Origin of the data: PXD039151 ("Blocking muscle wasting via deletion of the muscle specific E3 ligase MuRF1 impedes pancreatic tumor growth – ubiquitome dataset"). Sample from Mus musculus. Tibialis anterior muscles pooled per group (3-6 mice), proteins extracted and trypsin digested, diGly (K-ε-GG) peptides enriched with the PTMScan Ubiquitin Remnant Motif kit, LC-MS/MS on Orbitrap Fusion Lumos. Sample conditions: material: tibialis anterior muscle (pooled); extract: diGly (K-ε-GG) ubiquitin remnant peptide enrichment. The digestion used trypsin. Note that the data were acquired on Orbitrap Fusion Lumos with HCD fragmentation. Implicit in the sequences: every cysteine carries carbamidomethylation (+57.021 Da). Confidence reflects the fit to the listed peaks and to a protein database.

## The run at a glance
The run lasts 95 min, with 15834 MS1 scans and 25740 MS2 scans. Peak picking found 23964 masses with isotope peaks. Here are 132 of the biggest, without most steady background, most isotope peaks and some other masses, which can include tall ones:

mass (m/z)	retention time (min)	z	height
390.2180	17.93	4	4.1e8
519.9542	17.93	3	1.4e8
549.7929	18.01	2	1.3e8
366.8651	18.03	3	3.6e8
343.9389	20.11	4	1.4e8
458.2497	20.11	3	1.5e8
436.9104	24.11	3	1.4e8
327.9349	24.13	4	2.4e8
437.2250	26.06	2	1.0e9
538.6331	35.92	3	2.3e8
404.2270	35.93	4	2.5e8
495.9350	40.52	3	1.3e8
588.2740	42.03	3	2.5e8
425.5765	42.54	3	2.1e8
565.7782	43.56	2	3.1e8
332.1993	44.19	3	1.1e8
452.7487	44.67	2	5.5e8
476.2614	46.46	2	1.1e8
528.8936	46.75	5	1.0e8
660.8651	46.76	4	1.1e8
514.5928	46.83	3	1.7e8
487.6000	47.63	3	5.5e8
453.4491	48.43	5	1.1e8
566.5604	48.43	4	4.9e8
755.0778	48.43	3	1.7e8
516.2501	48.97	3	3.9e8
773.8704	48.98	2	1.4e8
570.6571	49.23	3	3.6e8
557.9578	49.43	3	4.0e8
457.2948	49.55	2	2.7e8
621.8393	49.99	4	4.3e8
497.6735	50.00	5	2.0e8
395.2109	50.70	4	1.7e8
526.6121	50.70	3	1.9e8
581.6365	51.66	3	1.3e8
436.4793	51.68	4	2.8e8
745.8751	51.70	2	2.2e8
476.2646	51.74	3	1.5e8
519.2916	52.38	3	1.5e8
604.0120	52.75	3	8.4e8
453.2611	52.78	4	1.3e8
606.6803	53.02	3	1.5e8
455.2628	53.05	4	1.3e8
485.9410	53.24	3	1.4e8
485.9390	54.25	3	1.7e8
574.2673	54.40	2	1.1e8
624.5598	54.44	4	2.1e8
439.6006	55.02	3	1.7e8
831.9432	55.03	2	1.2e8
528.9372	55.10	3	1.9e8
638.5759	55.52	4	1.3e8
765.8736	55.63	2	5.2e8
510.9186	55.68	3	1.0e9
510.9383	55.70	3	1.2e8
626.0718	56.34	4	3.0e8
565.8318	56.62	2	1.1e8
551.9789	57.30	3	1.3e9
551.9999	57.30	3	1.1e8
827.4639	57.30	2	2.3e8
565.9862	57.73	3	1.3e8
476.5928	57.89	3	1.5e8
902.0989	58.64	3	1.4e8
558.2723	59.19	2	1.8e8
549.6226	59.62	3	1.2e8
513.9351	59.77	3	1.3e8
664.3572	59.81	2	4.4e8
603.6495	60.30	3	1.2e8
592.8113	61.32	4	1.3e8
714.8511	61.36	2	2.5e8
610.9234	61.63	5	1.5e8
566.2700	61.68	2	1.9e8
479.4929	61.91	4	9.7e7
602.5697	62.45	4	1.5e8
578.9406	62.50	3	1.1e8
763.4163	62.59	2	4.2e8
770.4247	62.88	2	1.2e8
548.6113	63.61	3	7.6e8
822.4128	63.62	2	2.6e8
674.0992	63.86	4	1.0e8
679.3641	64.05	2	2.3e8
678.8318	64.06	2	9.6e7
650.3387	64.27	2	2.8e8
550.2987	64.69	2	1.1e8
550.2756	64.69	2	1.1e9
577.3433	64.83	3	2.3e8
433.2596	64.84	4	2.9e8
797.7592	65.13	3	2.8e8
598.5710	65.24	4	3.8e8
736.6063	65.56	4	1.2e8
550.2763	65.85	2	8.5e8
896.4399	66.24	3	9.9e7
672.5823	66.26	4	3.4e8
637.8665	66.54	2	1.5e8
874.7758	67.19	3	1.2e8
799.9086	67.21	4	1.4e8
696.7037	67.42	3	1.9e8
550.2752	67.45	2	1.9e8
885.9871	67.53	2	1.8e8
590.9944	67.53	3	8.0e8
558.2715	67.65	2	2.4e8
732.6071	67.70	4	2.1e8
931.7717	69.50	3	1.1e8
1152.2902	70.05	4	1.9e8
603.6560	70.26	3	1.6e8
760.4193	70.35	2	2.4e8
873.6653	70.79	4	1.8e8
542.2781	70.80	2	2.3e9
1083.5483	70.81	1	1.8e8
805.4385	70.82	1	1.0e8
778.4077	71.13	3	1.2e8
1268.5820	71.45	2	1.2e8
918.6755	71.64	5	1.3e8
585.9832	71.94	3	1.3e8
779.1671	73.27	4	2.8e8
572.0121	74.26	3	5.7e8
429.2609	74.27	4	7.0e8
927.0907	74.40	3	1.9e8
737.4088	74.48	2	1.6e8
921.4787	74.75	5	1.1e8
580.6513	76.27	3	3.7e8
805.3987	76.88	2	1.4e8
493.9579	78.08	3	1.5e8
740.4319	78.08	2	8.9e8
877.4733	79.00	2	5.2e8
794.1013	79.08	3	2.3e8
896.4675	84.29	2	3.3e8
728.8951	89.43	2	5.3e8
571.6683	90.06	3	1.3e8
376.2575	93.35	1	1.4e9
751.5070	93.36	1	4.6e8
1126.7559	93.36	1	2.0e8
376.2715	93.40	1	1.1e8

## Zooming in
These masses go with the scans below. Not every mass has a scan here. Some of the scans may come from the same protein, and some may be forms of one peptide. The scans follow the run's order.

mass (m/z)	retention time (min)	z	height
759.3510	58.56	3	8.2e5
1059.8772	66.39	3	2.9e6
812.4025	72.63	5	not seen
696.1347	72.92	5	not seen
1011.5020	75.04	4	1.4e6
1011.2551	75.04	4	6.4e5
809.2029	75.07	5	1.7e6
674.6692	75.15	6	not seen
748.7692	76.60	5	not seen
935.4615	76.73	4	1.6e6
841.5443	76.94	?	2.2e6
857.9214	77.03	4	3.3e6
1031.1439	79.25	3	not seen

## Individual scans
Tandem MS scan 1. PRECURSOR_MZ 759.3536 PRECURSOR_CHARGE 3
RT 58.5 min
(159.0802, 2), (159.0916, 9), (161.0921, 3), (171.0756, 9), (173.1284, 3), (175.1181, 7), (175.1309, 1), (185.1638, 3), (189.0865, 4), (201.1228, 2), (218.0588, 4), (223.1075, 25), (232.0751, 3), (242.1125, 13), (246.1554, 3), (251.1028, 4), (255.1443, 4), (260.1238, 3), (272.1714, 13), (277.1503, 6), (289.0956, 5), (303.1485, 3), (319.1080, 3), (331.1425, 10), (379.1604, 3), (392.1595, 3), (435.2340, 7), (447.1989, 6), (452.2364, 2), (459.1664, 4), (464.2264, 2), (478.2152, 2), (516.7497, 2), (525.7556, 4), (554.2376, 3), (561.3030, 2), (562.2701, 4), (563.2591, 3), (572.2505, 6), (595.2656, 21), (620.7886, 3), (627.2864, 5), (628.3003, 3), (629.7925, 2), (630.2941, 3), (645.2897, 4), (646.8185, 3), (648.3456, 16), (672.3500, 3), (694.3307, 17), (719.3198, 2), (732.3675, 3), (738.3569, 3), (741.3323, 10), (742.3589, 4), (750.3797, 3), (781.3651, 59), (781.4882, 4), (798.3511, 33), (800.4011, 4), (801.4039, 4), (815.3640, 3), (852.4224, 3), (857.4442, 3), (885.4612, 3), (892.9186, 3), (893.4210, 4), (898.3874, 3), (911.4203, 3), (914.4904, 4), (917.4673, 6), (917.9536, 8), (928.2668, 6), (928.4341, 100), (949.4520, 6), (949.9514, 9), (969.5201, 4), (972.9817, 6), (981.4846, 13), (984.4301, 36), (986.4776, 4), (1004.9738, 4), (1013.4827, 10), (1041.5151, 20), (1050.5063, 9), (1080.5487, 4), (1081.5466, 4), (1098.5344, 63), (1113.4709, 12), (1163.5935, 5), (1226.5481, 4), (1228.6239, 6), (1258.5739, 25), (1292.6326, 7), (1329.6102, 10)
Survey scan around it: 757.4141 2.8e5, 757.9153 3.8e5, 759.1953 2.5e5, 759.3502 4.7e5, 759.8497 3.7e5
Best candidate: SYQLRPGTM[Oxidation]IEWGNYW[Dioxidation]AR (probable); SYQLRP[Oxidation]GTMIEWGNYW[Dioxidation]AR (outside chance)
Peak labels for the first candidate: 175.1181 (y1), 246.1554 (y2), 464.2264 (y3), 627.2864 (y4), 741.3323 (y5), 798.3511 (y6), 984.4301 (y7), 1113.4709 (y8), 1226.5481 (y9), 892.9186 (y14 2+), 949.4520 (y15 2+), 1013.4827 (y16 2+), 251.1028 (b2), 379.1604 (b3), 648.3456 (b5), 452.2364 (b8 2+), 1050.5063 (b9), 525.7556 (b9 2+), 1163.5935 (b10), 1292.6326 (b11), 646.8185 (b11 2+), 447.1989 (y3-NH3), 981.4846 (y16-CH4SO 2+), 1004.9738 (y16-NH3 2+), 885.4612 (b8-H2O), 516.7497 (b9-H2O 2+), 1228.6239 (b11-CH4SO), 223.1075 (a2), 645.2897 (internal-PGTM[Oxidation]IE), 159.0916 (immonium W), 893.4210 (y14 2+ isotope), 949.9514 (y15 2+ isotope)

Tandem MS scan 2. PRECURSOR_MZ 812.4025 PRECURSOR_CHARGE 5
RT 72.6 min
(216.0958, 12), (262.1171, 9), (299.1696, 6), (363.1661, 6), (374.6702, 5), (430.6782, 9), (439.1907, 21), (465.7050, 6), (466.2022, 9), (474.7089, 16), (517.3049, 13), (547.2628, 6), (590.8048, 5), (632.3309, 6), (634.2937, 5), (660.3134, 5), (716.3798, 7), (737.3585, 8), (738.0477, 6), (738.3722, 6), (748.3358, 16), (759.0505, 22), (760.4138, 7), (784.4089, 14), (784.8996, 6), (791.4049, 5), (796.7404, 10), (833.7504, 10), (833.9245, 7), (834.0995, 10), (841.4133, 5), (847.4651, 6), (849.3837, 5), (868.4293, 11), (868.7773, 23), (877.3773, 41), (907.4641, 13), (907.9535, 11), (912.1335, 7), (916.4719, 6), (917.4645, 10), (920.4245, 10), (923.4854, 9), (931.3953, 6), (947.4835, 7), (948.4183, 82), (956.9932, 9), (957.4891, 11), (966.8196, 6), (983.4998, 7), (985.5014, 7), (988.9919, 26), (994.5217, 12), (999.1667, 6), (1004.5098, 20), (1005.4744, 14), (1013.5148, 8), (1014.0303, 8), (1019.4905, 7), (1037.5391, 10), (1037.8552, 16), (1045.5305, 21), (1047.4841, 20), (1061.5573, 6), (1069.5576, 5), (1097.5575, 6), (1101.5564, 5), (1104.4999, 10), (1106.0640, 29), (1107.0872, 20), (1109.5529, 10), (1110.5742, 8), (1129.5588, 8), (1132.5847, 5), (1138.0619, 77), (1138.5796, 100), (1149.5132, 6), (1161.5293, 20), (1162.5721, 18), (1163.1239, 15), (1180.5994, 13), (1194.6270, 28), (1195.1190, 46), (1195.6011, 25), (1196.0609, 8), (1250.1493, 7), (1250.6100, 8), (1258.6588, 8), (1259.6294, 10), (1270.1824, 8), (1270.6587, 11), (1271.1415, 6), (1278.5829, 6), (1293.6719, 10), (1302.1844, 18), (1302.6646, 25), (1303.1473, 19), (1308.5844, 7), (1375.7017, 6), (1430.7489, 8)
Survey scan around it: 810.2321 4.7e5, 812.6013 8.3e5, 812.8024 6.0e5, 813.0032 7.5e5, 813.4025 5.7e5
Best candidate: FRQDSNEAVGGFFSQIGQLYM[Oxidation]VHHLWAYKDLQTR (secure)
Peak labels: 517.3049 (y4), 632.3309 (y5), 923.4854 (y7), 994.5217 (y8), 1180.5994 (y9), 590.8048 (y9 2+), 1293.6719 (y10), 1430.7489 (y11), 784.4089 (y12 2+), 907.4641 (y14 2+), 988.9919 (y15 2+), 1045.5305 (y16 2+), 1109.5529 (y17 2+), 1138.0619 (y18 2+), 759.0505 (y18 3+), 1194.6270 (y19 2+), 796.7404 (y19 3+), 1258.6588 (y20 2+), 1302.1844 (y21 2+), 868.4293 (y21 3+), 1375.7017 (y22 2+), 917.4645 (y22 3+), 985.5014 (y24 3+), 1004.5098 (y25 3+), 1037.5391 (y26 3+), 547.2628 (b4), 634.2937 (b5), 748.3358 (b6), 374.6702 (b6 2+), 877.3773 (b7), 439.1907 (b7 2+), 948.4183 (b8), 474.7089 (b8 2+), 1047.4841 (b9), 1104.4999 (b10), 1161.5293 (b11), 1308.5844 (b12), 956.9932 (y15-CH4SO 2+), 1129.5588 (y18-NH3 2+), 1250.1493 (y20-NH3 2+), 430.6782 (b7-NH3 2+), 931.3953 (b8-NH3), 465.7050 (b8-H2O 2+), 466.2022 (b8-NH3 2+), 849.3837 (a7), 920.4245 (a8), 1019.4905 (a9), 216.0958 (internal-SQ), 262.1171 (internal-GGF), 299.1696 (internal-QIG), 363.1661 (internal-FSQ), 957.4891 (y15-CH4SO 2+ isotope), 1195.1190 (y19 2+ isotope)

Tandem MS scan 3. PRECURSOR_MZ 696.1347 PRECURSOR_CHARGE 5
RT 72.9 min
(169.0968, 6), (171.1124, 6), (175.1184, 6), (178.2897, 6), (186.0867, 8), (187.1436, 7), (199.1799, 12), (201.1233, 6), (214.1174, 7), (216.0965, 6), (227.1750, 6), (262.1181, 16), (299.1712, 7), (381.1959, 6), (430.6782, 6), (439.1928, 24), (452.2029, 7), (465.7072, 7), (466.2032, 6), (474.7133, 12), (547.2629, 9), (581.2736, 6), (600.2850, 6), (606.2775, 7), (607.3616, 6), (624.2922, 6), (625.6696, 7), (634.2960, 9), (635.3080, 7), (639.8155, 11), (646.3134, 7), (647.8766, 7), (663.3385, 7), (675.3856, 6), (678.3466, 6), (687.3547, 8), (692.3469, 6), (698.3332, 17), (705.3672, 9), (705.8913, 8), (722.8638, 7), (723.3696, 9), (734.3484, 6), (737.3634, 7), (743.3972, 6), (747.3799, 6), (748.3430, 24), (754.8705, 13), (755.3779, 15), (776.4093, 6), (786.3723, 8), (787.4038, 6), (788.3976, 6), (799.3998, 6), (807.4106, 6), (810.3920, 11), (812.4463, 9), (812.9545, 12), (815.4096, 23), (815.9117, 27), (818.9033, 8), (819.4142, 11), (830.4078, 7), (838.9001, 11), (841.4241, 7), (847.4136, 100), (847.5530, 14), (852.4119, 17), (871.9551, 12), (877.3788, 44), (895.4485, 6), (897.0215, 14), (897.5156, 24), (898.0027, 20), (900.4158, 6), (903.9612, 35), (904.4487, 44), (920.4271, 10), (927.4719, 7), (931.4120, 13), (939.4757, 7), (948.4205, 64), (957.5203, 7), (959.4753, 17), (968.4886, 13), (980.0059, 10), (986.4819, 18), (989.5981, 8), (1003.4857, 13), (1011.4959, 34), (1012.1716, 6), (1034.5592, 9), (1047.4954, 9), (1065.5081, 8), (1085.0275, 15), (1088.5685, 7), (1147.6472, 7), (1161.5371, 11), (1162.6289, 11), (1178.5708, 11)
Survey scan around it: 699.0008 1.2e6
Best candidate: unknown

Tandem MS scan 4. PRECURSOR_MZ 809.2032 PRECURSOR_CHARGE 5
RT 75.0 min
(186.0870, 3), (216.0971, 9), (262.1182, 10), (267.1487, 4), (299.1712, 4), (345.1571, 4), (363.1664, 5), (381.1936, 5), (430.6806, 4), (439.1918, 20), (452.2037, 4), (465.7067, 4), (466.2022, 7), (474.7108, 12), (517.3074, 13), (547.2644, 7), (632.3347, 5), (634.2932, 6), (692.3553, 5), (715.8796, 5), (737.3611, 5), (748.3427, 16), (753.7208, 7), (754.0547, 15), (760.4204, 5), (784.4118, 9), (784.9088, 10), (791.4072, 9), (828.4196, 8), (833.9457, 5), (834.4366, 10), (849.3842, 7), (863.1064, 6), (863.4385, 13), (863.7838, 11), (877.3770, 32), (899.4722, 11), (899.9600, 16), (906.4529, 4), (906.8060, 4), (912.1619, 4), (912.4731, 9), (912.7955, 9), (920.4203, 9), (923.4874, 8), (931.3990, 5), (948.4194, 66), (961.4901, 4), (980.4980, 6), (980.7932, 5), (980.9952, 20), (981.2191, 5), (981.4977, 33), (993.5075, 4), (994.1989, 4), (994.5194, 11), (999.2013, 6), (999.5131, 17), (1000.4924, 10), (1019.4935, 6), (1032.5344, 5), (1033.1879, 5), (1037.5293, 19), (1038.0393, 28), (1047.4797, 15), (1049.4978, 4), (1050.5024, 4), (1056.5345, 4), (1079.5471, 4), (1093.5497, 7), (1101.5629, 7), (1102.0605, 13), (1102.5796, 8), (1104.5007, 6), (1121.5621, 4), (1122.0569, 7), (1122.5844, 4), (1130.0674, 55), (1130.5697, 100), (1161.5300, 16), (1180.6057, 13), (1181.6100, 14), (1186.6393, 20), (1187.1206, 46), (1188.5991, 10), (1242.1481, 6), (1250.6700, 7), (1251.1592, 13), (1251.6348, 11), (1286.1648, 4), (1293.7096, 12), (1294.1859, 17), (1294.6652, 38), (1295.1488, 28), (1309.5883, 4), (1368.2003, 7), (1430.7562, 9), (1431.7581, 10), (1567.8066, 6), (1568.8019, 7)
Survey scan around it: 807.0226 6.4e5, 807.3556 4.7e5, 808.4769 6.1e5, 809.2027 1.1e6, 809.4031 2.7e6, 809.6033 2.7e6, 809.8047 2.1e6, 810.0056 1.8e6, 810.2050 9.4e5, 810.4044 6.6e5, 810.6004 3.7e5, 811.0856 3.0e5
Relative to scan 2, this peptide measures about 16.00 Da lighter. Shared peaks include scan 2's b11, y4, y5, y7, y8, y9, y11 and y12 2+. Moved by the same mass, divided by the ion's charge: that scan's y14 2+ to 899.4722, y15 2+ to 980.9952, y16 2+ to 1037.5293, y17 2+ to 1101.5629, y18 2+ to 1130.0674.
Best candidate: FRQDSNEAVGGFFSQIGQLYMVHHLWAYKDLQTR (secure)
Peak labels: 517.3074 (y4), 632.3347 (y5), 760.4204 (y6), 923.4874 (y7), 994.5194 (y8), 1180.6057 (y9), 1293.7096 (y10), 1430.7562 (y11), 715.8796 (y11 2+), 1567.8066 (y12), 784.4118 (y12 2+), 833.9457 (y13 2+), 899.4722 (y14 2+), 980.9952 (y15 2+), 1037.5293 (y16 2+), 1101.5629 (y17 2+), 1130.0674 (y18 2+), 753.7208 (y18 3+), 1186.6393 (y19 2+), 791.4072 (y19 3+), 1250.6700 (y20 2+), 1294.1859 (y21 2+), 863.1064 (y21 3+), 547.2644 (b4), 634.2932 (b5), 748.3427 (b6), 877.3770 (b7), 439.1918 (b7 2+), 948.4194 (b8), 474.7108 (b8 2+), 1047.4797 (b9), 1104.5007 (b10), 1161.5300 (b11), 906.4529 (y7-NH3), 1121.5621 (y18-NH3 2+), 1242.1481 (y20-NH3 2+), 430.6806 (b7-NH3 2+), 931.3990 (b8-NH3), 465.7067 (b8-H2O 2+), 466.2022 (b8-NH3 2+), 849.3842 (a7), 920.4203 (a8), 1019.4935 (a9), 186.0870 (internal-GQ), 216.0971 (internal-SQ), 262.1182 (internal-GGF), 299.1712 (internal-QIG), 345.1571 (internal-FSQ-H2O), 363.1664 (internal-FSQ), 754.0547 (y18 3+ isotope), 784.9088 (y12 2+ isotope), 863.4385 (y21 3+ isotope), 981.4977 (y15 2+ isotope), 1038.0393 (y16 2+ isotope), 1102.0605 (y17 2+ isotope), 1122.0569 (y18-NH3 2+ isotope), 1130.5697 (y18 2+ isotope), 1181.6100 (y9 isotope), 1431.7581 (y11 isotope), 1568.8019 (y12 isotope)

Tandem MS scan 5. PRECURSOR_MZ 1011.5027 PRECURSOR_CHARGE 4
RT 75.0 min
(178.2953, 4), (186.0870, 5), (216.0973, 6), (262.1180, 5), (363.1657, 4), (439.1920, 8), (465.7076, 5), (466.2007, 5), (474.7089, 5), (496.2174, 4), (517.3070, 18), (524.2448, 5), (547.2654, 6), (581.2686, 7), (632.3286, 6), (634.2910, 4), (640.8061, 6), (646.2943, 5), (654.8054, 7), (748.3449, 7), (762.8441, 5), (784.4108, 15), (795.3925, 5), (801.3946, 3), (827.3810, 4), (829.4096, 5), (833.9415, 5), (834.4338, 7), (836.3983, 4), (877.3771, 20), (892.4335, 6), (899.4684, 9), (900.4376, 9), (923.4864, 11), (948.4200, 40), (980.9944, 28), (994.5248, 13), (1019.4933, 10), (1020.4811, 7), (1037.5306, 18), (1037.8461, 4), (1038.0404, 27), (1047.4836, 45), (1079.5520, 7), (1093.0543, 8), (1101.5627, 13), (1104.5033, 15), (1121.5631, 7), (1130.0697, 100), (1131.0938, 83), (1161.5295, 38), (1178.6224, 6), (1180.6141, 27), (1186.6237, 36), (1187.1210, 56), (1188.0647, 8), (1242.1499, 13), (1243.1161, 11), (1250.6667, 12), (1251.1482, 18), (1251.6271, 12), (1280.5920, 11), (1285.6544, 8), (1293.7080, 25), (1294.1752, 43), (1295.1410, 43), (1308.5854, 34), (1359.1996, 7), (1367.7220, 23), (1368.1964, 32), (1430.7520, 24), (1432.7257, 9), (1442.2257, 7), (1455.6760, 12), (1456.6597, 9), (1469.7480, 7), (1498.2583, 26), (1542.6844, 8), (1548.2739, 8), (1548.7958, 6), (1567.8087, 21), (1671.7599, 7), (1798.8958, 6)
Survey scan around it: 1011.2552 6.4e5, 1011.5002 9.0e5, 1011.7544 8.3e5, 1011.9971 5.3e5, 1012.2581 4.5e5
Best candidate: FRQDSNEAVGGFFSQIGQLYMVHHLWAYKDLQTR picked at isotope +1 (secure)
Peak labels: 517.3070 (y4), 632.3286 (y5), 923.4864 (y7), 994.5248 (y8), 1180.6141 (y9), 1293.7080 (y10), 1430.7520 (y11), 1567.8087 (y12), 784.4108 (y12 2+), 833.9415 (y13 2+), 899.4684 (y14 2+), 980.9944 (y15 2+), 1037.5306 (y16 2+), 1101.5627 (y17 2+), 1130.0697 (y18 2+), 1186.6237 (y19 2+), 1250.6667 (y20 2+), 1294.1752 (y21 2+), 1367.7220 (y22 2+), 1469.7480 (y24 2+), 1498.2583 (y25 2+), 547.2654 (b4), 634.2910 (b5), 748.3449 (b6), 877.3771 (b7), 439.1920 (b7 2+), 948.4200 (b8), 474.7089 (b8 2+), 1047.4836 (b9), 524.2448 (b9 2+), 1104.5033 (b10), 1161.5295 (b11), 581.2686 (b11 2+), 1308.5854 (b12), 654.8054 (b12 2+), 1455.6760 (b13), 1542.6844 (b14), 892.4335 (b16 2+), 1093.0543 (y17-NH3 2+), 1121.5631 (y18-NH3 2+), 1242.1499 (y20-NH3 2+), 1285.6544 (y21-NH3 2+), 1359.1996 (y22-NH3 2+), 1432.7257 (y23-NH3 2+), 465.7076 (b8-H2O 2+), 466.2007 (b8-NH3 2+), 646.2943 (b12-NH3 2+), 762.8441 (b14-H2O 2+), 827.3810 (b15-NH3 2+), 1019.4933 (a9), 1280.5920 (a12), 186.0870 (internal-GQ), 216.0973 (internal-SQ), 262.1180 (internal-GGF), 363.1657 (internal-FSQ), 1038.0404 (y16 2+ isotope), 1187.1210 (y19 2+ isotope)

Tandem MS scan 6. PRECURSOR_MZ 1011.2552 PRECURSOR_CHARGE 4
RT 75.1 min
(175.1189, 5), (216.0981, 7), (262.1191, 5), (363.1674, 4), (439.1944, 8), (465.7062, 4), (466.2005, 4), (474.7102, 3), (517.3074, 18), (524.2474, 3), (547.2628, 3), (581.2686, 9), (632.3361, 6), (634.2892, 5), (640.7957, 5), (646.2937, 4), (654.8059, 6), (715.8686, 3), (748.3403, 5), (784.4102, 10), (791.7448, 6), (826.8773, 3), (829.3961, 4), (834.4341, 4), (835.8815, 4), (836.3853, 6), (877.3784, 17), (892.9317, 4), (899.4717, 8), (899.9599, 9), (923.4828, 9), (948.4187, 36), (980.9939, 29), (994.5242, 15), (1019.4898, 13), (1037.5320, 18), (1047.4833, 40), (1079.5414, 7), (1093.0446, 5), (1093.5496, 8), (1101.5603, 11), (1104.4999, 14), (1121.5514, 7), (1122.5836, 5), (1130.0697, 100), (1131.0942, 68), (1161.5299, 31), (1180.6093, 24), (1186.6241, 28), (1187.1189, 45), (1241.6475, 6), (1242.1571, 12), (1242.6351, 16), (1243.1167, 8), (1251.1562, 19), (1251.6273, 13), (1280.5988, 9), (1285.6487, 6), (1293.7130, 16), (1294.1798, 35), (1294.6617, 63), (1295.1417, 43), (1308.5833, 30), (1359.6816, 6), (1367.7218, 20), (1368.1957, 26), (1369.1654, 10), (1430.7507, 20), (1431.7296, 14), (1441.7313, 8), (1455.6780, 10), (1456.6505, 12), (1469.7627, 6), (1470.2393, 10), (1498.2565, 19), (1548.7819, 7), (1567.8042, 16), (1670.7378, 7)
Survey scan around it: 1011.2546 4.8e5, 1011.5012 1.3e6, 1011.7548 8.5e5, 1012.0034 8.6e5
Same neutral mass as scan 4, in a different charge state and at about the same time. Shared peaks include that scan's y12 2+, y14 2+, y15 2+, y16 2+, y17 2+, y18 2+, y19 2+ and y21 2+.
Best candidate: FRQDSNEAVGGFFSQIGQLYMVHHLWAYKDLQTR (secure)
Peak labels: 175.1189 (y1), 517.3074 (y4), 632.3361 (y5), 923.4828 (y7), 994.5242 (y8), 1180.6093 (y9), 1293.7130 (y10), 1430.7507 (y11), 715.8686 (y11 2+), 1567.8042 (y12), 784.4102 (y12 2+), 899.4717 (y14 2+), 980.9939 (y15 2+), 1037.5320 (y16 2+), 1101.5603 (y17 2+), 1130.0697 (y18 2+), 1186.6241 (y19 2+), 1294.1798 (y21 2+), 1367.7218 (y22 2+), 1469.7627 (y24 2+), 1498.2565 (y25 2+), 547.2628 (b4), 634.2892 (b5), 748.3403 (b6), 877.3784 (b7), 439.1944 (b7 2+), 948.4187 (b8), 474.7102 (b8 2+), 1047.4833 (b9), 524.2474 (b9 2+), 1104.4999 (b10), 1161.5299 (b11), 581.2686 (b11 2+), 1308.5833 (b12), 654.8059 (b12 2+), 1455.6780 (b13), 1670.7378 (b15), 835.8815 (b15 2+), 1093.0446 (y17-NH3 2+), 1121.5514 (y18-NH3 2+), 1241.6475 (y20-H2O 2+), 1242.1571 (y20-NH3 2+), 1285.6487 (y21-NH3 2+), 465.7062 (b8-H2O 2+), 466.2005 (b8-NH3 2+), 646.2937 (b12-NH3 2+), 826.8773 (b15-H2O 2+), 1019.4898 (a9), 1280.5988 (a12), 216.0981 (internal-SQ), 262.1191 (internal-GGF), 363.1674 (internal-FSQ), 836.3853 (b15 2+ isotope), 1093.5496 (y17-NH3 2+ isotope), 1187.1189 (y19 2+ isotope)

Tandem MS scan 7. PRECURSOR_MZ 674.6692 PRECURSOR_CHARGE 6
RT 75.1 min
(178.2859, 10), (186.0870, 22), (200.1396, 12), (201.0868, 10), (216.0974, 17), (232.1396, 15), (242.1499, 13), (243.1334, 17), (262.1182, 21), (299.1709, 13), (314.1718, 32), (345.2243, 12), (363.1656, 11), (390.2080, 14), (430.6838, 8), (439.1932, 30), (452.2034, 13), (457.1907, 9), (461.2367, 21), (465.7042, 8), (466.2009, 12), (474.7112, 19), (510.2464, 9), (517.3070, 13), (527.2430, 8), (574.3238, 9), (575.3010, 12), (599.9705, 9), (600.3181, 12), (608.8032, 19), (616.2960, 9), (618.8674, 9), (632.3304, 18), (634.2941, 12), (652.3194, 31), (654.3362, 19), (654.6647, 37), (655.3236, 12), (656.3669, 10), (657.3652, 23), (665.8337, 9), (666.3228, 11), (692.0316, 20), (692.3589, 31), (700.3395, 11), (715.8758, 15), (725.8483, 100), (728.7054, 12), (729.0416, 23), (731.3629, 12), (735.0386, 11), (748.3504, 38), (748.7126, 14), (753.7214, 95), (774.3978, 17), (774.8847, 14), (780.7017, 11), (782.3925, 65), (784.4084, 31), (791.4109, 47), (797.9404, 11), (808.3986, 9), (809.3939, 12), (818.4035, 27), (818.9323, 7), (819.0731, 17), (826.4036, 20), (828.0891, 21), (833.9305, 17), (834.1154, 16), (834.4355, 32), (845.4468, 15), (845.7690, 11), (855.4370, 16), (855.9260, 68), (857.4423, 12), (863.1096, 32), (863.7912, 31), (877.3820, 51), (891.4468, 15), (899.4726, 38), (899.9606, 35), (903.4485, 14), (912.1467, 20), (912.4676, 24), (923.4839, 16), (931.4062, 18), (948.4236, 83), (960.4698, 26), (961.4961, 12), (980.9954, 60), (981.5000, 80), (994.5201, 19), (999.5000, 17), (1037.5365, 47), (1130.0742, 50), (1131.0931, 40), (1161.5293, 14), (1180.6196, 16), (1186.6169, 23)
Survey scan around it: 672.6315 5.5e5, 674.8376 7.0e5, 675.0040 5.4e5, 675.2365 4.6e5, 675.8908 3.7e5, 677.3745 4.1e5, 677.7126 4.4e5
Best candidate: FRQDSNEAVGGFFSQIGQLYMVHHLWAYKDLQTR picked at isotope +1 (probable)
Peak labels: 517.3070 (y4), 632.3304 (y5), 923.4839 (y7), 994.5201 (y8), 1180.6196 (y9), 715.8758 (y11 2+), 784.4084 (y12 2+), 833.9305 (y13 2+), 899.4726 (y14 2+), 599.9705 (y14 3+), 980.9954 (y15 2+), 654.3362 (y15 3+), 1037.5365 (y16 2+), 692.0316 (y16 3+), 1130.0742 (y18 2+), 753.7214 (y18 3+), 1186.6169 (y19 2+), 791.4109 (y19 3+), 834.1154 (y20 3+), 863.1096 (y21 3+), 912.1467 (y22 3+), 634.2941 (b5), 748.3504 (b6), 877.3820 (b7), 439.1932 (b7 2+), 948.4236 (b8), 474.7112 (b8 2+), 1161.5293 (b11), 616.2960 (b5-H2O), 430.6838 (b7-NH3 2+), 931.4062 (b8-NH3), 465.7042 (b8-H2O 2+), 466.2009 (b8-NH3 2+), 186.0870 (internal-GQ), 201.0868 (internal-EA), 216.0974 (internal-SQ), 242.1499 (internal-QI), 262.1182 (internal-GGF), 299.1709 (internal-QIG), 363.1656 (internal-FSQ), 654.6647 (y15 3+ isotope), 834.4355 (y13 2+ isotope), 981.5000 (y15 2+ isotope)

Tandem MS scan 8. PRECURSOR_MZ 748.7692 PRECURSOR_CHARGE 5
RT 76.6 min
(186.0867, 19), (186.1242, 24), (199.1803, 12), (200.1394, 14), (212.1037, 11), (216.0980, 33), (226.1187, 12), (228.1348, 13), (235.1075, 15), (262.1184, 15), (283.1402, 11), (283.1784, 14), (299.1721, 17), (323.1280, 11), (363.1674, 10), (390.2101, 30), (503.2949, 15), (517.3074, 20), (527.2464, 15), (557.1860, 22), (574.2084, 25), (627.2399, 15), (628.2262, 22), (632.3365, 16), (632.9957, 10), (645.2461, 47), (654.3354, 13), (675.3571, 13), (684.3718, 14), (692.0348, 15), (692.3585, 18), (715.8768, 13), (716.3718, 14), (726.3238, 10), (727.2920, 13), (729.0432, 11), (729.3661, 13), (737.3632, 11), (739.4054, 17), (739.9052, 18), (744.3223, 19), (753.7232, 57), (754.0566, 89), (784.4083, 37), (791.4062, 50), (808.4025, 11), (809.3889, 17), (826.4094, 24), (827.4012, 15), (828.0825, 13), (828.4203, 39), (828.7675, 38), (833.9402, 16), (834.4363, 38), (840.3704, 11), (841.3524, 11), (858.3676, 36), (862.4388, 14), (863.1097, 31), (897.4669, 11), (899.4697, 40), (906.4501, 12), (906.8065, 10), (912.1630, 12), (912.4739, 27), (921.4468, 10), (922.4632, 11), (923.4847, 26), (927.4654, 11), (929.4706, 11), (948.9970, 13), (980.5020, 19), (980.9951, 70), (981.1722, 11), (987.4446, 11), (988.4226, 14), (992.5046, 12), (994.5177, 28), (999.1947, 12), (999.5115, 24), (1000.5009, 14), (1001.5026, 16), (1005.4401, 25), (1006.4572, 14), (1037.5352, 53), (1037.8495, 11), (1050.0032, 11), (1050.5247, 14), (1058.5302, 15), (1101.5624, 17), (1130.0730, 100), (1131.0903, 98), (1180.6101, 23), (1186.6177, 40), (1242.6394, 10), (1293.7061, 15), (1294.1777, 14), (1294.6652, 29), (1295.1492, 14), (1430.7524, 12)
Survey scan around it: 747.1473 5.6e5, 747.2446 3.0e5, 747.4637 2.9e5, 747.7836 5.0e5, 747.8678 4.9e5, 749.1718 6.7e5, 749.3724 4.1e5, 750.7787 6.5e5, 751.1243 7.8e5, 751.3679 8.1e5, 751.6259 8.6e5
Best candidate: QDSNEAVGGFFSQIGQLYMVHHLWAYKDLQTR picked at isotope +1 (secure)
Peak labels: 517.3074 (y4), 632.3365 (y5), 923.4847 (y7), 994.5177 (y8), 1180.6101 (y9), 1293.7061 (y10), 1430.7524 (y11), 715.8768 (y11 2+), 784.4083 (y12 2+), 833.9402 (y13 2+), 899.4697 (y14 2+), 980.9951 (y15 2+), 654.3354 (y15 3+), 1037.5352 (y16 2+), 692.0348 (y16 3+), 1101.5624 (y17 2+), 1130.0730 (y18 2+), 753.7232 (y18 3+), 1186.6177 (y19 2+), 791.4062 (y19 3+), 1294.1777 (y21 2+), 863.1097 (y21 3+), 574.2084 (b5), 645.2461 (b6), 744.3223 (b7), 858.3676 (b9), 1005.4401 (b10), 906.4501 (y7-NH3), 557.1860 (b5-NH3), 627.2399 (b6-H2O), 628.2262 (b6-NH3), 727.2920 (b7-NH3), 216.0980 (a2), 186.0867 (internal-GQ), 228.1348 (internal-AVG), 235.1075 (internal-FS), 262.1184 (internal-GGF), 299.1721 (internal-QIG), 363.1674 (internal-FSQ), 716.3718 (y11 2+ isotope), 754.0566 (y18 3+ isotope), 834.4363 (y13 2+ isotope)

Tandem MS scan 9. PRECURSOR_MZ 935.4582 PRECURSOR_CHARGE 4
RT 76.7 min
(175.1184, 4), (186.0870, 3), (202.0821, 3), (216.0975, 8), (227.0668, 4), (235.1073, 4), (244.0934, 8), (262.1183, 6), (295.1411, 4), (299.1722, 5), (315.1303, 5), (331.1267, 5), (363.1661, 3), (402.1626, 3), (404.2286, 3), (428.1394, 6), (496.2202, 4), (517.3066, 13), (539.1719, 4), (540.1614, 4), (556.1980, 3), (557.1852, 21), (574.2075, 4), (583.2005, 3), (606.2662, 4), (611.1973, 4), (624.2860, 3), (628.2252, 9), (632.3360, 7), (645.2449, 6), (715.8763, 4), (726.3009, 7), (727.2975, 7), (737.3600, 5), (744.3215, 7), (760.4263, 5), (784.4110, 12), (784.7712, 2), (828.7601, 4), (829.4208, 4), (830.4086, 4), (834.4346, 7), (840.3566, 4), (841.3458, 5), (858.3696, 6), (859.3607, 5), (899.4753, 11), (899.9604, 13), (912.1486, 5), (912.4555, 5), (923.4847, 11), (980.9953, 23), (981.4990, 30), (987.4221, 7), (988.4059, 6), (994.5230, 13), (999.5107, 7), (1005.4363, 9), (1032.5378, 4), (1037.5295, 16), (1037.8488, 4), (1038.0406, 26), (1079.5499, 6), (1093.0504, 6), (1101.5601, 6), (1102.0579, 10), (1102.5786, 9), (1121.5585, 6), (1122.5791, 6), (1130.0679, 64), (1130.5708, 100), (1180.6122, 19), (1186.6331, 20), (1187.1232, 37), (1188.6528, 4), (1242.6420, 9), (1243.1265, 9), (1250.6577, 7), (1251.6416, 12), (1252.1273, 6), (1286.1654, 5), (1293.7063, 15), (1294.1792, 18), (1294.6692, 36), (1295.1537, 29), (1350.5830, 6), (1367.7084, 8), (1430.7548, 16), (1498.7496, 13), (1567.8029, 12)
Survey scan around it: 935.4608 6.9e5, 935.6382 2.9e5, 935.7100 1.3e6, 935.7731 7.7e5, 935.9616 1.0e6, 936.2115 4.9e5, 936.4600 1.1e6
Against scan 4, the neutral mass is about 303.18 Da lighter. Shared peaks include scan 4's y14 2+, y15 2+, y16 2+, y17 2+, y18 2+, y19 2+, y20 2+ and y21 2+. Moved by the same mass: scan 4's b4 to 244.0934 (b2 here), b5 to 331.1267 (b3 here), b7 to 574.2075 (b5 here), b8 to 645.2449 (b6 here), b9 to 744.3215 (b7 here).
Best candidate: QDSNEAVGGFFSQIGQLYMVHHLWAYKDLQTR (secure)
Peak labels: 175.1184 (y1), 404.2286 (y3), 517.3066 (y4), 632.3360 (y5), 760.4263 (y6), 923.4847 (y7), 994.5230 (y8), 1180.6122 (y9), 1293.7063 (y10), 1430.7548 (y11), 715.8763 (y11 2+), 1567.8029 (y12), 784.4110 (y12 2+), 899.4753 (y14 2+), 980.9953 (y15 2+), 1037.5295 (y16 2+), 1101.5601 (y17 2+), 1130.0679 (y18 2+), 1186.6331 (y19 2+), 1250.6577 (y20 2+), 1294.1792 (y21 2+), 1367.7084 (y22 2+), 912.1486 (y22 3+), 244.0934 (b2), 331.1267 (b3), 574.2075 (b5), 645.2449 (b6), 744.3215 (b7), 858.3696 (b9), 1005.4363 (b10), 1093.0504 (y17-NH3 2+), 1121.5585 (y18-NH3 2+), 227.0668 (b2-NH3), 428.1394 (b4-NH3), 556.1980 (b5-H2O), 557.1852 (b5-NH3), 628.2252 (b6-NH3), 726.3009 (b7-H2O), 727.2975 (b7-NH3), 840.3566 (b9-H2O), 841.3458 (b9-NH3), 987.4221 (b10-H2O), 988.4059 (b10-NH3), 1350.5830 (b13-NH3), 216.0975 (a2), 186.0870 (internal-GQ), 202.0821 (internal-SN), 235.1073 (internal-FS), 262.1183 (internal-GGF), 299.1722 (internal-QIG), 315.1303 (internal-NEA), 363.1661 (internal-FSQ), 402.1626 (internal-SNEA), 981.4990 (y15 2+ isotope), 1102.0579 (y17 2+ isotope), 1130.5708 (y18 2+ isotope)

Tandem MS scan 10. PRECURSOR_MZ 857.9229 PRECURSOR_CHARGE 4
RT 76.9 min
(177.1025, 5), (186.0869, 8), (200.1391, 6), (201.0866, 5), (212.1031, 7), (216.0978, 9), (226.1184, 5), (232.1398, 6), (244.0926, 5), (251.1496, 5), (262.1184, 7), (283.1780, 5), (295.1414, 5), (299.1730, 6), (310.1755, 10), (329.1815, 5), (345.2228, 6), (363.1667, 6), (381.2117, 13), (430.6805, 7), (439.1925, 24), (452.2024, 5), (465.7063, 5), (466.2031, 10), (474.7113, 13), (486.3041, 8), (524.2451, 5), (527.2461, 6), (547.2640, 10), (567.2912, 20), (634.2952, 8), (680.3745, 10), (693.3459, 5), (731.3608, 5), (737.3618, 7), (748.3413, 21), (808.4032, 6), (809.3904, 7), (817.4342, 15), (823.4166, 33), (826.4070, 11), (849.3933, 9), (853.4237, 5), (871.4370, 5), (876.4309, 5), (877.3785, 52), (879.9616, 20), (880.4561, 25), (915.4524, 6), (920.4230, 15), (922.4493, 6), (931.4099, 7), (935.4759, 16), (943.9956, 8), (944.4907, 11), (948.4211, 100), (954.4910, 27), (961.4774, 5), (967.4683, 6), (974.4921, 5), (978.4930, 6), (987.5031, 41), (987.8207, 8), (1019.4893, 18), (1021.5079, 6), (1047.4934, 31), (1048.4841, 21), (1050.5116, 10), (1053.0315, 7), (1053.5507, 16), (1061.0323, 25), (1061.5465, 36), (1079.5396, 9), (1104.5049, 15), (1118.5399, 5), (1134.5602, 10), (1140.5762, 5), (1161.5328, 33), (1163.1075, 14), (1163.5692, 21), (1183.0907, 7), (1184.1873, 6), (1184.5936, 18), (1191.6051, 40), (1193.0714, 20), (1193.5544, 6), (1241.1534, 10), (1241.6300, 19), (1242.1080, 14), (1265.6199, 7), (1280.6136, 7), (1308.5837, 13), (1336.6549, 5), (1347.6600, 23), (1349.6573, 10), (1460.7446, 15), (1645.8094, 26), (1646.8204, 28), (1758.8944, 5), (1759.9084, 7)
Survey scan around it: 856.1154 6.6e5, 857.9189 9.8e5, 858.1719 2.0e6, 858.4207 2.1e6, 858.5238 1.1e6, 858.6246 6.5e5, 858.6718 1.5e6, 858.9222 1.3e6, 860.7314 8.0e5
Relative to scan 4, the neutral mass is about 613.32 Da lighter. Shared peaks include that scan's b6, b7, b7 2+, b8, b8 2+, b9, b10 and b11. Moved by the same mass: that scan's y7 to 310.1755 (y2 here), y8 to 381.2117 (y3 here), y9 to 567.2912 (y4 here), y11 to 817.4342 (y6 here), y12 to 954.4910 (y7 here).
Best candidate: FRQDSNEAVGGFFSQIGQLYMVHHLWAYK (secure)
Peak labels: 310.1755 (y2), 381.2117 (y3), 567.2912 (y4), 680.3745 (y5), 817.4342 (y6), 954.4910 (y7), 1053.5507 (y8), 1184.5936 (y9), 1347.6600 (y10), 1460.7446 (y11), 1645.8094 (y13), 823.4166 (y13 2+), 1758.8944 (y14), 879.9616 (y14 2+), 943.9956 (y15 2+), 987.5031 (y16 2+), 1061.0323 (y17 2+), 1134.5602 (y18 2+), 1163.1075 (y19 2+), 1191.6051 (y20 2+), 1241.1534 (y21 2+), 961.4774 (y25 3+), 547.2640 (b4), 634.2952 (b5), 748.3413 (b6), 877.3785 (b7), 439.1925 (b7 2+), 948.4211 (b8), 474.7113 (b8 2+), 1047.4934 (b9), 524.2451 (b9 2+), 1104.5049 (b10), 1161.5328 (b11), 1308.5837 (b12), 871.4370 (y14-NH3 2+), 935.4759 (y15-NH3 2+), 978.4930 (y16-H2O 2+), 1183.0907 (y20-NH3 2+), 430.6805 (b7-NH3 2+), 465.7063 (b8-H2O 2+), 466.2031 (b8-NH3 2+), 920.4230 (a8), 1019.4893 (a9), 853.4237 (p-H2O 4+), 186.0869 (internal-GQ), 201.0866 (internal-EA), 216.0978 (internal-SQ), 244.0926 (internal-QD), 251.1496 (internal-HL), 262.1184 (internal-GGF), 295.1414 (internal-FF), 299.1730 (internal-QIG), 329.1815 (internal-SQI), 363.1667 (internal-FSQ), 880.4561 (y14 2+ isotope), 944.4907 (y15 2+ isotope), 1646.8204 (y13 isotope), 1759.9084 (y14 isotope)

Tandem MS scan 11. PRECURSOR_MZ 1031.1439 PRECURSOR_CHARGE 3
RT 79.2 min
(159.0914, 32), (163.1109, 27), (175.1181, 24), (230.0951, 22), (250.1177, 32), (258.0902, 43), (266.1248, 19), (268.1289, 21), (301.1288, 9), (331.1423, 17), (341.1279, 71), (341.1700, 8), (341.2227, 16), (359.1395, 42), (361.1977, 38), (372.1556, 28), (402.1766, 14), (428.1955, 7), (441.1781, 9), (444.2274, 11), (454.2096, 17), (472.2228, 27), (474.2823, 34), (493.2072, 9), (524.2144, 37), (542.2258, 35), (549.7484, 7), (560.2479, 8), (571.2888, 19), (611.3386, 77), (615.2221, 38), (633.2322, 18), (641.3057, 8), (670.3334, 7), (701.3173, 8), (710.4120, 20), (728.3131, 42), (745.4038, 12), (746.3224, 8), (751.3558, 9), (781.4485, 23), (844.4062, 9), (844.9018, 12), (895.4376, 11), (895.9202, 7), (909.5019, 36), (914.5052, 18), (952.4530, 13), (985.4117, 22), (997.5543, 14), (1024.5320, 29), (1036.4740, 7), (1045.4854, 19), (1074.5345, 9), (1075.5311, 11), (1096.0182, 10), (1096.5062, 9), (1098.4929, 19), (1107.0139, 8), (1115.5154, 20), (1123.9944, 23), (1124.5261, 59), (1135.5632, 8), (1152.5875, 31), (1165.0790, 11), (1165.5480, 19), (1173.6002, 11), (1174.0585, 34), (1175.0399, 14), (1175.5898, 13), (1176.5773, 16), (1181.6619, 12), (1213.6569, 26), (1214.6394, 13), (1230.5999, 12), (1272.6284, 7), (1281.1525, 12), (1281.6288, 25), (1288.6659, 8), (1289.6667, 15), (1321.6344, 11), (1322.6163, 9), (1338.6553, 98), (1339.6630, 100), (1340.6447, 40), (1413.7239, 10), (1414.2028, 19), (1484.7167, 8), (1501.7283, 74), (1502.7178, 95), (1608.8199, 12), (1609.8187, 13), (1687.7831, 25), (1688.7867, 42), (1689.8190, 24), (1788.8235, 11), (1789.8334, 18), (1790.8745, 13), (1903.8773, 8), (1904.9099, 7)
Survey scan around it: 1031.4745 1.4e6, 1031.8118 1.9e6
Best candidate: [Gln->pyro-Glu]-QYPCTLVGTWNTWYGEQDQAVHLWR (secure)
Peak labels: 175.1181 (y1), 361.1977 (y2), 474.2823 (y3), 611.3386 (y4), 710.4120 (y5), 781.4485 (y6), 909.5019 (y7), 1024.5320 (y8), 1152.5875 (y9), 1281.6288 (y10), 1338.6553 (y11), 1501.7283 (y12), 751.3558 (y12 2+), 1687.7831 (y13), 844.4062 (y13 2+), 1788.8235 (y14), 372.1556 (b3), 633.2322 (b5), 746.3224 (b6), 1135.5632 (y9-NH3), 1321.6344 (y11-NH3), 1036.4740 (y16-NH3 2+), 1115.5154 (y18-NH3 2+), 615.2221 (b5-H2O), 728.3131 (b6-H2O), 341.1279 (internal-PCT-H2O), 359.1395 (internal-PCT), 402.1766 (internal-TWN), 472.2228 (internal-PCTL), 571.2888 (internal-PCTLV), 159.0914 (immonium W), 844.9018 (y13 2+ isotope), 1339.6630 (y11 isotope), 1688.7867 (y13 isotope), 1789.8334 (y14 isotope)

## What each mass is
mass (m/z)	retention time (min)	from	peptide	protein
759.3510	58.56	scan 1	SYQLRPGTM[Oxidation]IEWGNYW[Dioxidation]AR (site uncertain)	Nipsnap2
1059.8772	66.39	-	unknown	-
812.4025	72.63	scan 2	FRQDSNEAVGGFFSQIGQLYM[Oxidation]VHHLWAYKDLQTR	Nipsnap2
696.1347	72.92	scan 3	unknown	-
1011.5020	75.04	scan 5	FRQDSNEAVGGFFSQIGQLYMVHHLWAYKDLQTR picked at isotope +1	Nipsnap2
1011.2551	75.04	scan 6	FRQDSNEAVGGFFSQIGQLYMVHHLWAYKDLQTR	Nipsnap2
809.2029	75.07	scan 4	FRQDSNEAVGGFFSQIGQLYMVHHLWAYKDLQTR	Nipsnap2
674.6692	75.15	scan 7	FRQDSNEAVGGFFSQIGQLYMVHHLWAYKDLQTR picked at isotope +1	Nipsnap2
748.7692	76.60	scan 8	QDSNEAVGGFFSQIGQLYMVHHLWAYKDLQTR picked at isotope +1	Nipsnap2
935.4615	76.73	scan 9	QDSNEAVGGFFSQIGQLYMVHHLWAYKDLQTR	Nipsnap2
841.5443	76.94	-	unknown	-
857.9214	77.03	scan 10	FRQDSNEAVGGFFSQIGQLYMVHHLWAYK	Nipsnap2
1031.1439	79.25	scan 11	[Gln->pyro-Glu]-QYPCTLVGTWNTWYGEQDQAVHLWR	Nipsnap2

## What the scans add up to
- Scans 1, 2, 4, 5, 6, 7, 8, 9, 10 and 11: 5 peptides of Glioblastoma amplified sequence (Nipsnap2, Q7TMG8). These scans cover residues 100-124, 186-203 and 207-240 of its 281 residues.